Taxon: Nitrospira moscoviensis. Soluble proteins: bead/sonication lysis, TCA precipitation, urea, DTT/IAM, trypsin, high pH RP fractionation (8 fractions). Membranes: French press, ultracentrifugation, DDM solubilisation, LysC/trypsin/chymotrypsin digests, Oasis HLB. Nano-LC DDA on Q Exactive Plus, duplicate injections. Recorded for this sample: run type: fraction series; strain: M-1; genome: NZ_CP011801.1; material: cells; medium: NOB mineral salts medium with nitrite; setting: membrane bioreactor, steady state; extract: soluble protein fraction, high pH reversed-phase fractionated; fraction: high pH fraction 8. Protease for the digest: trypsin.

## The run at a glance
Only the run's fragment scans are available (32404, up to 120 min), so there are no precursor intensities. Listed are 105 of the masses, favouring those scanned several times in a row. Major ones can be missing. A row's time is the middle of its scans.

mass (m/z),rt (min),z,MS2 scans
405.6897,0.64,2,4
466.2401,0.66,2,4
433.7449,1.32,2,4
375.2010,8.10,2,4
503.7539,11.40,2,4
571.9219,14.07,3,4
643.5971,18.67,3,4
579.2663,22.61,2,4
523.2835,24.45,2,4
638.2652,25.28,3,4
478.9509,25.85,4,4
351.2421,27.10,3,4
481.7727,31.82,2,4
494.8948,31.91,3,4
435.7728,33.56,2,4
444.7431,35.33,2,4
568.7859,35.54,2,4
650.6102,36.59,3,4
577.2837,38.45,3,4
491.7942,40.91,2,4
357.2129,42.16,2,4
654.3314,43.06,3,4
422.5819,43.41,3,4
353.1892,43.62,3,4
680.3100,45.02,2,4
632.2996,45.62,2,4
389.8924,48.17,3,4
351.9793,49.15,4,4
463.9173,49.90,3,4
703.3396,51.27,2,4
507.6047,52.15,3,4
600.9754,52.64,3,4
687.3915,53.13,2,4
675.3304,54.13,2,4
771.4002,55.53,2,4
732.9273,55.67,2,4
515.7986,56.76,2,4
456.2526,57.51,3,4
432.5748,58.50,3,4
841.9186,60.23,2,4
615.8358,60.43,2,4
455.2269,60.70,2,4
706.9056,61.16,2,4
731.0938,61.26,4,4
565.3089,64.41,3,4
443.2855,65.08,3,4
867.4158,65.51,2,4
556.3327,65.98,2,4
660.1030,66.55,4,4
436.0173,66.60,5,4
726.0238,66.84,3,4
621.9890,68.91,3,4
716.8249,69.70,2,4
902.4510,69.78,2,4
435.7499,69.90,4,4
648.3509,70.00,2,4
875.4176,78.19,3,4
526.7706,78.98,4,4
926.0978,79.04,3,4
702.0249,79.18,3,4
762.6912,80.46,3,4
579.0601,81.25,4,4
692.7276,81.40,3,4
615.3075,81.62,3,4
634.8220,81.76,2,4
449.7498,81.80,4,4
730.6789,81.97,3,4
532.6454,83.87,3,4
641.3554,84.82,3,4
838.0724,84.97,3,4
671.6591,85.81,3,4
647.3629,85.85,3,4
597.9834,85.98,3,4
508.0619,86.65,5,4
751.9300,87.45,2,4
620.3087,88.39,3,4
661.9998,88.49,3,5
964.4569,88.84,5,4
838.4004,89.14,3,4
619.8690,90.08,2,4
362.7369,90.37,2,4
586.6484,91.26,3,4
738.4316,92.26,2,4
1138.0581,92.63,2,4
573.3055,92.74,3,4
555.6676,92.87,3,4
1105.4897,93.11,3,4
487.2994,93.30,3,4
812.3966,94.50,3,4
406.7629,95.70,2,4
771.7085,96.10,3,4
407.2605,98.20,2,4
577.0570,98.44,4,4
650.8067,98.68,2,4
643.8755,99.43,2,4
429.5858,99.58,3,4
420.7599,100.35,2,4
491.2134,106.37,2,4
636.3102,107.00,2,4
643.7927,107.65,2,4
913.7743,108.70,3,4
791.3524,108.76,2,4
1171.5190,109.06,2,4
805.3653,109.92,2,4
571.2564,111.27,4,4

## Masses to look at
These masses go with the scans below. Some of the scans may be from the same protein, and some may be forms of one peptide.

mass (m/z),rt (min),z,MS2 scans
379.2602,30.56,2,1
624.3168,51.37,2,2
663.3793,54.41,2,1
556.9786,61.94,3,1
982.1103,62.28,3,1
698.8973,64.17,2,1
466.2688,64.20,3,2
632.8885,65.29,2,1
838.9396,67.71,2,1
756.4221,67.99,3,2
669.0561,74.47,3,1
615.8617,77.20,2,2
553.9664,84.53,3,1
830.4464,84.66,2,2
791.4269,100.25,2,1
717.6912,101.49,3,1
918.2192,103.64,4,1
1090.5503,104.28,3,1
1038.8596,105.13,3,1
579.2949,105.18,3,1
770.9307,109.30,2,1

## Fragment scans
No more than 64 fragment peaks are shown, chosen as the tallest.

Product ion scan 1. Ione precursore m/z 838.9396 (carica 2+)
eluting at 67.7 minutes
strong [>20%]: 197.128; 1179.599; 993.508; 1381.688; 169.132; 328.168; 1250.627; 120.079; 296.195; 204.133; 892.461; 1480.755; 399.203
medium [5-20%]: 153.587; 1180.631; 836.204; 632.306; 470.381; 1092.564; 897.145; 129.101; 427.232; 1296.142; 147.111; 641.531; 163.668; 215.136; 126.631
Best match: VPVMASVTFIQAGSNR, secure
From: Methionine synthase (metH, A0A0K2GCU2)
Identified fragments: imm. F = 120.079; a2 = 169.132; b2 = 197.128; b3 = 296.195; internal-PVM = 328.168; internal-PVMA = 399.203; b4 = 427.232; y6 = 632.306; y8 = 892.461; y9 = 993.508; y10 = 1092.564; y11 = 1179.599; y12 = 1250.627; y13 = 1381.688; y14 = 1480.755

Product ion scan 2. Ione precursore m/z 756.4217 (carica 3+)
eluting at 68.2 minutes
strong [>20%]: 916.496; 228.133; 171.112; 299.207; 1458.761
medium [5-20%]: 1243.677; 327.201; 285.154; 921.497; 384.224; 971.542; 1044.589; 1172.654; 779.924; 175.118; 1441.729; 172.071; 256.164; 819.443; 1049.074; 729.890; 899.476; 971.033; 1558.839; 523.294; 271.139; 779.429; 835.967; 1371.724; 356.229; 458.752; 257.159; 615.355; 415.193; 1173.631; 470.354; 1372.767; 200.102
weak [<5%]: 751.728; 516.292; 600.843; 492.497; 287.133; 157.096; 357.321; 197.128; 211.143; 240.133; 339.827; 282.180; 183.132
Best match: AVGVVGNLVSQAQKPGFVNQVR, secure
From: Methionine synthase (metH, A0A0K2GCU2)
Identified fragments: internal-VG = 157.096; b2 = 171.112; internal-GN = 172.071; y1 = 175.118; internal-QA = 200.102; b3 = 228.133; internal-VGV = 256.164; y2-NH3 = 257.159; internal-VGN = 271.139; internal-GNL = 285.154; internal-SQA = 287.133; a4 = 299.207; b4 = 327.201; internal-VGNL = 384.224; internal-SQAQ = 415.193; y8 2+ = 458.752; y4 = 516.292; y5 = 615.355; y13 2+ = 729.890; y14 2+ = 779.429; y14 2+ iso1 = 779.924; y7 = 819.443; y15 2+ = 835.967; y8-NH3 = 899.476; y8 = 916.496; y17 2+ = 921.497; y18 2+ = 971.033; y18 2+ iso1 = 971.542; y9 = 1044.589; y20 2+ = 1049.074; y10 = 1172.654; y11 = 1243.677; y13 = 1458.761

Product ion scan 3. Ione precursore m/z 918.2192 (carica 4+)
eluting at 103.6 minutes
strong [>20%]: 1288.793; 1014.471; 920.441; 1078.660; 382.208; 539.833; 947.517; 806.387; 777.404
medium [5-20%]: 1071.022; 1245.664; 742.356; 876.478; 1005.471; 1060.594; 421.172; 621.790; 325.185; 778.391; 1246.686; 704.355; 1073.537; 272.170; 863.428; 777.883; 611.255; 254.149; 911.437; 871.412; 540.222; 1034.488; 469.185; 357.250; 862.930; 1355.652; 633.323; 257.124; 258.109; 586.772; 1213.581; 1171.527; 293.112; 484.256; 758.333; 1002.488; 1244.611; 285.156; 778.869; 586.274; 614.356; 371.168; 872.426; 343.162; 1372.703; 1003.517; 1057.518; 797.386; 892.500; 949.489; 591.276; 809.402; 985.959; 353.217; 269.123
Best match: EAMHAAFLYHAIQAGLDMGIVNAGQLAVYEQIPK, secure
From: Methionine synthase (metH, A0A0K2GCU2)
Identified fragments: internal-QAG = 257.124; internal-EQ = 258.109; internal-VNA = 285.156; internal-YE = 293.112; y3 = 357.250; internal-NAGQ = 371.168; internal-YEQ = 421.172; b4 = 469.185; b5 = 540.222; b10 2+ = 586.274; b10 2+ iso1 = 586.772; b6 = 611.255; y5 = 614.356; b11 2+ = 621.790; b13 2+ = 742.356; b7 = 758.333; y6 = 777.404; b14 2+ = 777.883; b14 2+ iso1 = 778.391; b15-H2O 2+ = 797.386; b15 2+ = 806.387; b16 2+ = 862.930; b16 2+ iso1 = 863.428; b8 = 871.412; y7 = 876.478; b17-H2O 2+ = 911.437; b17 2+ = 920.441; y8 = 947.517; b18 2+ = 985.959; b19-H2O 2+ = 1005.471; b19 2+ = 1014.471; b9 = 1034.488; y9 = 1060.594; b20 2+ = 1071.022; b10 = 1171.527; y11 = 1245.664; b12 = 1355.652

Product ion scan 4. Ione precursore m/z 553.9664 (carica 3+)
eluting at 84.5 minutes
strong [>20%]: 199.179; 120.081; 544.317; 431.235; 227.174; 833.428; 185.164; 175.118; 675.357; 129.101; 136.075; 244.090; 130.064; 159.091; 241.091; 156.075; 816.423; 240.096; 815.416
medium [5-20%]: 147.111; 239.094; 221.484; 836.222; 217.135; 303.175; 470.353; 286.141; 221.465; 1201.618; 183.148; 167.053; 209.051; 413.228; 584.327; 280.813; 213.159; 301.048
Best match: ILILDGAMGTMIQQR, secure
From: Methionine synthase (metH, A0A0K2GCU2)
Identified fragments: y1 = 175.118; a2 = 199.179; b2 = 227.174; internal-DGA = 244.090; internal-LDG = 286.141; y2 = 303.175; y3 = 431.235; y4 = 544.317; y5 = 675.357; y7-H2O = 815.416; y7 = 833.428

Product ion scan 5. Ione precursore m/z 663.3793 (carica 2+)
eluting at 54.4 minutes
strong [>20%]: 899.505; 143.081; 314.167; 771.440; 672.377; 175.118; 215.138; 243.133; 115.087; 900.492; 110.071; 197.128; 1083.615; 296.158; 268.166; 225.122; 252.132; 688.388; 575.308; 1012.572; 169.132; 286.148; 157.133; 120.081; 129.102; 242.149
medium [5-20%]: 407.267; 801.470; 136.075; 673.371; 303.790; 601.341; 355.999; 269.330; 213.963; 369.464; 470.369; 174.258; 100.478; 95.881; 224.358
Best match: ELAIQVAQAVQR, secure
From: DEAD-box ATP-dependent RNA helicase RhpA (deaD, A0A0K2GCU7)
Identified fragments: y1 = 175.118; a2 = 215.138; b2-H2O = 225.122; internal-IQ = 242.149; b2 = 243.133; y2-NH3 = 286.148; b3-H2O = 296.158; b3 = 314.167; y5 = 601.341; y6 = 672.377; y7 = 771.440; y8 = 899.505; y9 = 1012.572; y10 = 1083.615

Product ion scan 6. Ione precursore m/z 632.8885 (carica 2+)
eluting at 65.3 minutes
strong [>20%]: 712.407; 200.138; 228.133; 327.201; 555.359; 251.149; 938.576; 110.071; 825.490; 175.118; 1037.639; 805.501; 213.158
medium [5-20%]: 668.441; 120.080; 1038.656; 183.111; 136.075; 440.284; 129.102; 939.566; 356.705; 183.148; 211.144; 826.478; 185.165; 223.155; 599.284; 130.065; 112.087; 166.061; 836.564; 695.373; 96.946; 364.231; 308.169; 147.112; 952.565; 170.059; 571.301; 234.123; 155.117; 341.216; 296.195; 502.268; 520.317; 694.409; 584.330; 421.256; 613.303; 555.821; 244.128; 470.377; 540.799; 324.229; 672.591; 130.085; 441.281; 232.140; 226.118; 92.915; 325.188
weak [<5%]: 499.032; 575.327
Best match: NIVIIPIGGVNR, secure
From: Putative amino acid permease YdaO (ydaO, A0A0K2GGT7)
Identified fragments: imm. R-NH3 = 112.087; y1 = 175.118; internal-IP-CO = 183.148; internal-IV-CO = 185.165; a2 = 200.138; internal-IP = 211.144; internal-IV = 213.158; b2 = 228.133; b3 = 327.201; y7 2+ = 356.705; b4 = 440.284; y5 = 502.268; y7-NH3 = 695.373; y7 = 712.407; y8 = 825.490; y9 = 938.576; y10 = 1037.639

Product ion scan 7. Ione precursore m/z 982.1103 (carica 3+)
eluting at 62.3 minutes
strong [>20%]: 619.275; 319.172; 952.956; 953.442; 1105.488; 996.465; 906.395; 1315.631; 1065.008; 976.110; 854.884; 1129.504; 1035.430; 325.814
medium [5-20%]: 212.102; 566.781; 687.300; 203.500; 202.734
Best match: unassigned

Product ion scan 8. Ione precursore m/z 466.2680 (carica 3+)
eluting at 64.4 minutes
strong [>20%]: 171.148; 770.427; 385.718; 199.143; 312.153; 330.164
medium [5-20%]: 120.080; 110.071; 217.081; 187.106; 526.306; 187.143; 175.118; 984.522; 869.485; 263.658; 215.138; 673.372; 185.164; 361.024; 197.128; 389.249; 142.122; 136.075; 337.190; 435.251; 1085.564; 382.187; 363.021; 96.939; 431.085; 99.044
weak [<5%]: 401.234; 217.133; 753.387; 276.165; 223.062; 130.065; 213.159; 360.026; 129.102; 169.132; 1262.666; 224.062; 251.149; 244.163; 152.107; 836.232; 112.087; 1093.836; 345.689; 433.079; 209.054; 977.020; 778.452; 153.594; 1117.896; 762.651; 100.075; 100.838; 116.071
Best match: VVLTDVPFHLTR, secure
From: Putative amino acid permease YdaO (ydaO, A0A0K2GGT7)
Identified fragments: imm. H = 110.071; imm. R-NH3 = 112.087; imm. F = 120.080; internal-VP-CO = 169.132; a2 = 171.148; y1 = 175.118; internal-VL-CO = 185.164; internal-LT-CO = 187.143; internal-VP = 197.128; b2 = 199.143; internal-VL = 213.159; internal-LT = 215.138; internal-TD = 217.081; internal-HL = 251.149; y4 2+ = 263.658; y2 = 276.165; internal-DVP = 312.153; internal-LTD = 330.164; y5 2+ = 337.190; internal-PFH = 382.187; y6 2+ = 385.718; y3 = 389.249; y7 2+ = 435.251; y4 = 526.306; y5 = 673.372; y6 = 770.427; y7 = 869.485; y8 = 984.522; y9 = 1085.564

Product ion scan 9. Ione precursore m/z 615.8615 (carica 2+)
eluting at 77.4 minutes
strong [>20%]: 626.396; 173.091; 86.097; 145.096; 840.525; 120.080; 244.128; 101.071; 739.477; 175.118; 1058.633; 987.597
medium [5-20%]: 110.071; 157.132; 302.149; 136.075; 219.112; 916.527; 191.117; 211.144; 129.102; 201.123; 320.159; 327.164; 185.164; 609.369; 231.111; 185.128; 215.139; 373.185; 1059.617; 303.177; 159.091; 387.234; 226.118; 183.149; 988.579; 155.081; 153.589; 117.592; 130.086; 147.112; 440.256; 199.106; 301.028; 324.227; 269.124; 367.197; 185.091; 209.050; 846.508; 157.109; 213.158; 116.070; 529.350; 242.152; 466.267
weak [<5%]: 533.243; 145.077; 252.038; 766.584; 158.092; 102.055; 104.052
Best match: TAAFTLPLLQR, secure
From: DEAD-box ATP-dependent RNA helicase RhpA (deaD, A0A0K2GCU7)
Identified fragments: imm. L/I = 86.097; imm. Q = 101.071; imm. F = 120.080; a2 = 145.096; b2-H2O = 155.081; y1-H2O = 157.109; y1-NH3 = 158.092; b2 = 173.091; y1 = 175.118; internal-LP-CO = 183.149; internal-AF-CO = 191.117; internal-LP = 211.144; internal-TL = 215.139; internal-AF = 219.112; b3-H2O = 226.118; b3 = 244.128; internal-AFT-H2O = 302.149; y2 = 303.177; internal-AFT = 320.159; internal-LPL = 324.227; b4-H2O = 373.185; y4 = 529.350; y5-NH3 = 609.369; y5 = 626.396; y6 = 739.477; y7 = 840.525; y8 = 987.597; y9 = 1058.633

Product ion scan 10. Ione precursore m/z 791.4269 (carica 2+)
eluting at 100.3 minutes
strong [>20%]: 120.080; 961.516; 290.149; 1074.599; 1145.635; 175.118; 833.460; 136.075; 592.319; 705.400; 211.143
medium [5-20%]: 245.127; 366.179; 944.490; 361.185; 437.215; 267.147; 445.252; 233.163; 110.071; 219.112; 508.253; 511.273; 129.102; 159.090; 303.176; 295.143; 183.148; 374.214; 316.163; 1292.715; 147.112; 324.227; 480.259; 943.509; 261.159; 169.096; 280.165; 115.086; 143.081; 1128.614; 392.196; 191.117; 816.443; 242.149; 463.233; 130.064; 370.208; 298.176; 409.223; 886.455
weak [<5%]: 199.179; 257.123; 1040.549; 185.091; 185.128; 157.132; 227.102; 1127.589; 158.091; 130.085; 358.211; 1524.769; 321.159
Best match: AAFFAIQQLFAAGAR, secure
From: Methionine synthase (metH, A0A0K2GCU2)
Identified fragments: a2 = 115.086; imm. F = 120.080; b2 = 143.081; internal-AI-CO = 157.132; y1-NH3 = 158.091; y1 = 175.118; internal-AI = 185.128; internal-AF-CO = 191.117; internal-AF = 219.112; internal-LF-CO = 233.163; internal-IQ = 242.149; internal-QQ = 257.123; internal-LF = 261.159; internal-FF-CO = 267.147; b3 = 290.149; internal-FF = 295.143; y3 = 303.176; internal-AFF = 366.179; internal-IQQ = 370.208; y4 = 374.214; a4 = 409.223; b4 = 437.215; y5 = 445.252; a5 = 480.259; b5 = 508.253; y6 = 592.319; y7 = 705.400; y8 = 833.460; y9-NH3 = 944.490; y9 = 961.516; y10 = 1074.599; y11-NH3 = 1128.614; y11 = 1145.635; y12 = 1292.715

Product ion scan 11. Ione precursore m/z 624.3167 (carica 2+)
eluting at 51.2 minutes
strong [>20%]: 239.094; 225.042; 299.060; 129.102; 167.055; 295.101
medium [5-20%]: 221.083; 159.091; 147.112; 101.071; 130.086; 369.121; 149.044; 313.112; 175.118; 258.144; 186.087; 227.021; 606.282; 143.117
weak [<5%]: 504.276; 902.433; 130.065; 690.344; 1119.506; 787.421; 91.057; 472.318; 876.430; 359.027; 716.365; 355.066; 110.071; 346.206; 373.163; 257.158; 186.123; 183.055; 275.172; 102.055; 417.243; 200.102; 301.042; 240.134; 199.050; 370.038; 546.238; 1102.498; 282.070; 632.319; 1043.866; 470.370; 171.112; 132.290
Best match: KGWWWSAAQK, probable
From: Putative isocitrate dehydrogenase (NADP) (NITMOv2_2966, A0A0K2GEJ0)
Identified fragments: imm. Q = 101.071; y1-H2O = 129.102; y1-NH3 = 130.086; y1 = 147.112; imm. W = 159.091; b2 = 186.123; y2-H2O = 257.158; y2-NH3 = 258.144; y2 = 275.172; y3 = 346.206; y4 = 417.243; y5 = 504.276; y6 = 690.344; y7 = 876.430; b7 = 902.433; y9-NH3 = 1102.498

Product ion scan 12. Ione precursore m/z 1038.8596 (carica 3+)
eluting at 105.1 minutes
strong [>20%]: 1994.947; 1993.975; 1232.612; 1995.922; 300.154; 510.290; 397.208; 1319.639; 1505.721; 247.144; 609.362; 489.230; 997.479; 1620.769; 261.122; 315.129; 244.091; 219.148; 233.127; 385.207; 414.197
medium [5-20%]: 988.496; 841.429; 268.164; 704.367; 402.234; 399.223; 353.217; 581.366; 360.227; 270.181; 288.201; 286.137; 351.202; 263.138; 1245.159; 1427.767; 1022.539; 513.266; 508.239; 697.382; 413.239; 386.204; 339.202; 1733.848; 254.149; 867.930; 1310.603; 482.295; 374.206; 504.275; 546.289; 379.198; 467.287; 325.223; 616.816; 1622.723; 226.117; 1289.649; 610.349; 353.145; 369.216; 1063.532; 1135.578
Best match: VVADQPLGELVPYIDWSPFFHTWELR, secure
From: Methionine synthase (metH, A0A0K2GCU2)
Identified fragments: internal-PLG = 268.164; b3 = 270.181; internal-VAD = 286.137; y2 = 288.201; internal-LGE = 300.154; internal-ADQ = 315.129; internal-QPL = 339.202; internal-PYI = 374.206; b4 = 385.207; internal-PLGE = 397.208; internal-GELV = 399.223; internal-LGEL = 413.239; internal-VADQ = 414.197; internal-PYID = 489.230; internal-PLGEL = 510.290; b5 = 513.266; internal-PLGELV = 609.362; y9 2+ = 616.816; y5 = 704.367; y6 = 841.429; y7 = 988.496; y15 2+ = 997.479; b10 = 1022.539; y8 = 1135.578; y9 = 1232.612; y10 = 1319.639; y11 = 1505.721; y12 = 1620.769; y13 = 1733.848; y15 = 1993.975

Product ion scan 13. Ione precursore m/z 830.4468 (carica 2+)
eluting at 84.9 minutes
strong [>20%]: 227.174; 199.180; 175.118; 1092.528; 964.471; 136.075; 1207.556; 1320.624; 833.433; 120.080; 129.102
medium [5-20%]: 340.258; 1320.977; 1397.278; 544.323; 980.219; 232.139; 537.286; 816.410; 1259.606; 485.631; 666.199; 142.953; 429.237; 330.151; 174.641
Same neutral mass as scan 4, at another charge and at about the same time. Shared peaks include scan 4's b2, y1, y4 and y7.
Best match: ILILDGAMGTMIQQR, secure
From: Methionine synthase (metH, A0A0K2GCU2)
Identified fragments: y1 = 175.118; a2 = 199.180; b2 = 227.174; b3 = 340.258; y4 = 544.323; y7-NH3 = 816.410; y7 = 833.433; y8 = 964.471; y10 = 1092.528; y11 = 1207.556; y12 = 1320.624

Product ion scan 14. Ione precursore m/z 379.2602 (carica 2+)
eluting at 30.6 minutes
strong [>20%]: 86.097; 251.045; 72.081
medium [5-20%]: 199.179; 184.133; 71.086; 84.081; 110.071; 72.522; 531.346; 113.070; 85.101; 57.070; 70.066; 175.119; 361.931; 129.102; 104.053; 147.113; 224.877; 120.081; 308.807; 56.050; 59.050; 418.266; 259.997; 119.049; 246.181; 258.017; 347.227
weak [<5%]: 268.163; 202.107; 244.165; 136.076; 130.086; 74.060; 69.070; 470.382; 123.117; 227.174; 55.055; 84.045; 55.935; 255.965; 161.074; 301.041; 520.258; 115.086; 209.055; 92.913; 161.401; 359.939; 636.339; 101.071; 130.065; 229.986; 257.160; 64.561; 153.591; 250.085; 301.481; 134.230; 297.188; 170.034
Best match: ILLATVK, favoured
From: Methionine synthase (metH, A0A0K2GCU2), if the peptide is right
Identified fragments: imm. V = 72.081; imm. T = 74.060; imm. K-NH3 = 84.081; imm. L/I = 86.097; y1-H2O = 129.102; y1-NH3 = 130.086; y1 = 147.113; a2 = 199.179; b2 = 227.174; y2 = 246.181; y3 = 347.227; y4 = 418.266; y5 = 531.346

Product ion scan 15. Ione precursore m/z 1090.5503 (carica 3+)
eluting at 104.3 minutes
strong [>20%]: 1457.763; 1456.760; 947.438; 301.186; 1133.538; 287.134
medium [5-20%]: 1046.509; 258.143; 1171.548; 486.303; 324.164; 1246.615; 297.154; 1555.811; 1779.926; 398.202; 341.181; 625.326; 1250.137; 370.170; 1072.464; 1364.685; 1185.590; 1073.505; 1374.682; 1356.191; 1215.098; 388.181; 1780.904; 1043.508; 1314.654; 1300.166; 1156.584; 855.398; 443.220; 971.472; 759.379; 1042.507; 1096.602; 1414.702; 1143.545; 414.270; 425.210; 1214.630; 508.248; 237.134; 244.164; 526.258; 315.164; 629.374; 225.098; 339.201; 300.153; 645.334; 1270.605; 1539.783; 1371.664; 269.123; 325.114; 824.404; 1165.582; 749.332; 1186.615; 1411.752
Best match: GVTGQTVEAFWNSISHVPLLSVGMNC(cam)ALGPK, secure
From: Methionine synthase (metH, A0A0K2GCU2)
Identified fragments: internal-SH = 225.098; internal-HV = 237.134; y2 = 244.164; b3 = 258.143; internal-TGQ-H2O = 269.123; internal-TGQ = 287.134; b4-H2O = 297.154; internal-VEA = 300.153; y3 = 301.186; b4 = 315.164; internal-SHV = 324.164; internal-ALGP = 339.201; internal-TGQT = 388.181; y4 = 414.270; b5-H2O = 425.210; b5 = 443.220; b6-H2O = 526.258; b7-H2O = 625.326; y6 = 645.334; y7 = 759.379; y9 = 947.438; y10 = 1046.509; y11 = 1133.538; y12 = 1246.615; y14 = 1456.760; y14 iso1 = 1457.763; y15 = 1555.811; y17 = 1779.926

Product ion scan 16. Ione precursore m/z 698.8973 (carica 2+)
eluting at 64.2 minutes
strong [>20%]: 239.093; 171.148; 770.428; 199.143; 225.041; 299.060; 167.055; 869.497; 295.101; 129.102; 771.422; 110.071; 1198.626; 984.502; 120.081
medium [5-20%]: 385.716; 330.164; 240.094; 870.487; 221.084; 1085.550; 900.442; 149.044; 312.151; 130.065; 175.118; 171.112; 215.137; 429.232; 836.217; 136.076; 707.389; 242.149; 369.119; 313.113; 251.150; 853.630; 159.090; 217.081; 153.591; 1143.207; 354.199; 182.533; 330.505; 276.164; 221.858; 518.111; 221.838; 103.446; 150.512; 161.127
The same neutral mass as scan 8, in a different charge state and at about the same time. The peaks in common include scan 8's b2, y1, y2, y6, y6 2+ and y7.
Best match: VVLTDVPFHLTR, probable
From: Putative amino acid permease YdaO (ydaO, A0A0K2GGT7)
Identified fragments: imm. H = 110.071; imm. F = 120.081; a2 = 171.148; y1 = 175.118; b2 = 199.143; y2 = 276.164; internal-LTD = 330.164; y6 2+ = 385.716; internal-VLTD = 429.232; y6 = 770.428; y7 = 869.497

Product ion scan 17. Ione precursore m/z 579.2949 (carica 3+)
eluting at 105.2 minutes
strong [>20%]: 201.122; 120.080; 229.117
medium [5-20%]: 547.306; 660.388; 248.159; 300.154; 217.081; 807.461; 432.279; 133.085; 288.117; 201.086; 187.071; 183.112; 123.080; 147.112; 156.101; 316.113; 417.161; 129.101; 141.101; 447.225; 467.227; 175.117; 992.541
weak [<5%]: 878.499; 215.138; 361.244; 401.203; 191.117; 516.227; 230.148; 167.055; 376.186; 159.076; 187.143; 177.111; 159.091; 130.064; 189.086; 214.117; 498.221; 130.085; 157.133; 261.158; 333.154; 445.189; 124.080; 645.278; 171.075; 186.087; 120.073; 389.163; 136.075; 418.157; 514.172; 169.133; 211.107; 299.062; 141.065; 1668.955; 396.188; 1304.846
Best match: DITDAEVNAFLDALTK, secure
From: Putative isocitrate dehydrogenase (NADP) (NITMOv2_2966, A0A0K2GEJ0)
Identified fragments: imm. F = 120.080; y1-H2O = 129.101; y1-NH3 = 130.085; y1 = 147.112; internal-DA-CO = 159.076; internal-NA = 186.087; internal-DA = 187.071; internal-IT-CO = 187.143; internal-TD-CO = 189.086; internal-AE = 201.086; a2 = 201.122; b2-H2O = 211.107; internal-VN = 214.117; internal-IT = 215.138; internal-TD = 217.081; b2 = 229.117; y2-H2O = 230.148; y2 = 248.159; internal-FL = 261.158; internal-TDA = 288.117; internal-AEV = 300.154; internal-DAE = 316.113; internal-NAF = 333.154; y3 = 361.244; internal-FLD = 376.186; internal-ITDA = 401.203; internal-TDAE = 417.161; y4 = 432.279; b4 = 445.189; internal-AFLD = 447.225; b5-H2O = 498.221; b5 = 516.227; y5 = 547.306; b6 = 645.278; y6 = 660.388; y7 = 807.461; y8 = 878.499; y9 = 992.541

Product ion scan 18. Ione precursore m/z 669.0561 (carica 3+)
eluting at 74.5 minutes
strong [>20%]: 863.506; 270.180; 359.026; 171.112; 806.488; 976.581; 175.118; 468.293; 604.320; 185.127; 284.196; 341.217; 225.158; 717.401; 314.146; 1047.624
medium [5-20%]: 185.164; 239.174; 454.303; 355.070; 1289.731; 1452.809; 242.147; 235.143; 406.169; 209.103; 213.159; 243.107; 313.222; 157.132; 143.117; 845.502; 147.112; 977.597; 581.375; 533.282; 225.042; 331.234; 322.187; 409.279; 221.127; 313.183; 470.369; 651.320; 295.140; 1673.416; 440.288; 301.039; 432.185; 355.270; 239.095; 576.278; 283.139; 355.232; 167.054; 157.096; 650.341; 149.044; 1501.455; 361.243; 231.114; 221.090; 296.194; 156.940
Best match: LGVLAVYGGQAIGPQLHALK, secure
From: DEAD-box ATP-dependent RNA helicase RhpA (deaD, A0A0K2GCU7)
Identified fragments: a2 = 143.117; y1 = 147.112; b2 = 171.112; internal-AIG = 242.147; internal-GGQ = 243.107; b3 = 270.180; internal-GPQ = 283.139; internal-VLA = 284.196; y3-H2O = 313.222; internal-GGQA = 314.146; internal-LHA = 322.187; y3 = 331.234; internal-GVLA = 341.217; internal-YGGQ = 406.169; b5 = 454.303; y4 = 468.293; y5 = 581.375; y7 = 806.488; y8 = 863.506; y9 = 976.581; y10 = 1047.624; y13 = 1289.731; y14 = 1452.809

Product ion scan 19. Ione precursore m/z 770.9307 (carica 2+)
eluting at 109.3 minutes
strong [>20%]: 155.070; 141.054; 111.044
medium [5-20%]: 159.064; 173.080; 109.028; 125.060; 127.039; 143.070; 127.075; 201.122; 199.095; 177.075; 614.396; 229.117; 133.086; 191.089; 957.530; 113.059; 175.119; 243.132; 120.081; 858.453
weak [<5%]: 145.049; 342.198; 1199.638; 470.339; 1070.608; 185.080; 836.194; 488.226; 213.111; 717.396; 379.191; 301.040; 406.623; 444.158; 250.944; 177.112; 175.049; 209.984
Best match: DLLELVEDVLLNR, probable
From: Methionine synthase (metH, A0A0K2GCU2)
Identified fragments: y1 = 175.119; a2 = 201.122; b2 = 229.117; b3 = 342.198; y5 = 614.396; y7 = 858.453; y8 = 957.530; y9 = 1070.608; y10 = 1199.638

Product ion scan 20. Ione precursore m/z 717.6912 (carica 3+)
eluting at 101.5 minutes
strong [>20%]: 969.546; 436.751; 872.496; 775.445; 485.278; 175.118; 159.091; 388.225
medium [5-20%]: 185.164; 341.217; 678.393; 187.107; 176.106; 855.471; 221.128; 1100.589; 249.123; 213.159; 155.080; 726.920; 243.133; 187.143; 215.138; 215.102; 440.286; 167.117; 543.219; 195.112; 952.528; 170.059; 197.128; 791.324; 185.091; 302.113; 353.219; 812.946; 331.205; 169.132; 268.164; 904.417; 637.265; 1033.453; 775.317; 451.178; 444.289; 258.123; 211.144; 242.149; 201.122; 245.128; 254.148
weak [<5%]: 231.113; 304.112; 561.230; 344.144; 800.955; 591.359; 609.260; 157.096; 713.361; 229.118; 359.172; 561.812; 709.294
Best match: FTSDWATLEMPPPSFLGVR, secure
From: Methionine synthase (metH, A0A0K2GCU2)
Identified fragments: internal-GV = 157.096; imm. W = 159.091; internal-PP-CO = 167.117; y1 = 175.118; internal-PS = 185.091; internal-TL-CO = 187.143; internal-PP = 195.112; internal-TL-H2O = 197.128; internal-TL = 215.138; a2 = 221.128; b2-H2O = 231.113; internal-LE = 243.133; b2 = 249.123; internal-WA = 258.123; internal-DW = 302.113; internal-TSD = 304.112; y3 = 331.205; internal-WAT = 359.172; y7 2+ = 388.225; y8 2+ = 436.751; y4 = 444.289; b4 = 451.178; y9 2+ = 485.278; y5 = 591.359; a5 = 609.260; b5 = 637.265; y6 = 678.393; y7 = 775.445; y8-NH3 = 855.471; y8 = 872.496; b8-H2O = 904.417; y9-NH3 = 952.528; y9 = 969.546; b9-H2O = 1033.453; y10 = 1100.589

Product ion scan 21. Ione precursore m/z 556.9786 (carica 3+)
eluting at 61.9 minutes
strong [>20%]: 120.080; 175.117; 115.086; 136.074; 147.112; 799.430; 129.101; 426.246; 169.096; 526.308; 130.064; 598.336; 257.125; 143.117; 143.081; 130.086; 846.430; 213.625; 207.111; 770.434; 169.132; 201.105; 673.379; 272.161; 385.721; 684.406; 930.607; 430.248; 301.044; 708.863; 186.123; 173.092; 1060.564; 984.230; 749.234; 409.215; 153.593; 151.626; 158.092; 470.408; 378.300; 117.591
Best match: DRVVLTDVPFHLTR as its M+1 isotope, probable
From: Putative amino acid permease YdaO (ydaO, A0A0K2GGT7)
Identified fragments: imm. F = 120.080; y1-NH3 = 158.092; y1 = 175.117; y3-H2O 2+ = 186.123; y6 2+ = 385.721; y7-H2O 2+ = 426.246; y4 = 526.308; y5 = 673.379; b6 = 684.406; y6 = 770.434; b7 = 799.430

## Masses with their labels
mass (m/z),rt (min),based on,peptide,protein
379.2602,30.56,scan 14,ILLATVK (uncertain),"metH, if the peptide is right"
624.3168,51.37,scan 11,KGWWWSAAQK,Putative isocitrate dehydrogenase (NADP) (A0A0K2GEJ0)
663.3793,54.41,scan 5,ELAIQVAQAVQR,deaD
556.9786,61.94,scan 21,DRVVLTDVPFHLTR as its M+1 isotope,ydaO
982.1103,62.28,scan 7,unassigned,-
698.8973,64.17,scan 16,VVLTDVPFHLTR,ydaO
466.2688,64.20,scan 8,VVLTDVPFHLTR,ydaO
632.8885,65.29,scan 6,NIVIIPIGGVNR,ydaO
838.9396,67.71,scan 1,VPVMASVTFIQAGSNR,metH
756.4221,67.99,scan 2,AVGVVGNLVSQAQKPGFVNQVR,metH
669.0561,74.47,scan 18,LGVLAVYGGQAIGPQLHALK,deaD
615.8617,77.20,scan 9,TAAFTLPLLQR,deaD
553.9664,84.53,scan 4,ILILDGAMGTMIQQR,metH
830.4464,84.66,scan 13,ILILDGAMGTMIQQR,metH
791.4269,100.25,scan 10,AAFFAIQQLFAAGAR,metH
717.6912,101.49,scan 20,FTSDWATLEMPPPSFLGVR,metH
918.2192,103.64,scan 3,EAMHAAFLYHAIQAGLDMGIVNAGQLAVYEQIPK,metH
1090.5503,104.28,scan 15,GVTGQTVEAFWNSISHVPLLSVGMNC(cam)ALGPK,metH
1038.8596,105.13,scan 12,VVADQPLGELVPYIDWSPFFHTWELR,metH
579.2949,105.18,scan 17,DITDAEVNAFLDALTK,Putative isocitrate dehydrogenase (NADP) (A0A0K2GEJ0)
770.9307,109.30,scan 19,DLLELVEDVLLNR,metH

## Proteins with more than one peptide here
- Scans 1, 2, 3, 4, 10, 12, 13, 15, 19 and 20: 9 peptides of Methionine synthase (metH, A0A0K2GCU2). These scans cover residues 17-31, 192-206, 208-254, 581-627, 867-888 and 917-961 of its 1232 residues. Scan 14 may belong here too.
- Scans 5, 9 and 18: 3 peptides of DEAD-box ATP-dependent RNA helicase RhpA (deaD, A0A0K2GCU7). These scans cover residues 70-80, 99-110 and 117-136 of its 576 residues.
- Scans 6, 8, 16 and 21: 3 peptides of Putative amino acid permease YdaO (ydaO, A0A0K2GGT7). These scans cover residues 473-484 and 591-604 of its 604 residues.
- Scans 11 and 17: 2 peptides of Putative isocitrate dehydrogenase (NADP) (NITMOv2_2966, A0A0K2GEJ0). These scans cover residues 77-102 of its 116 residues.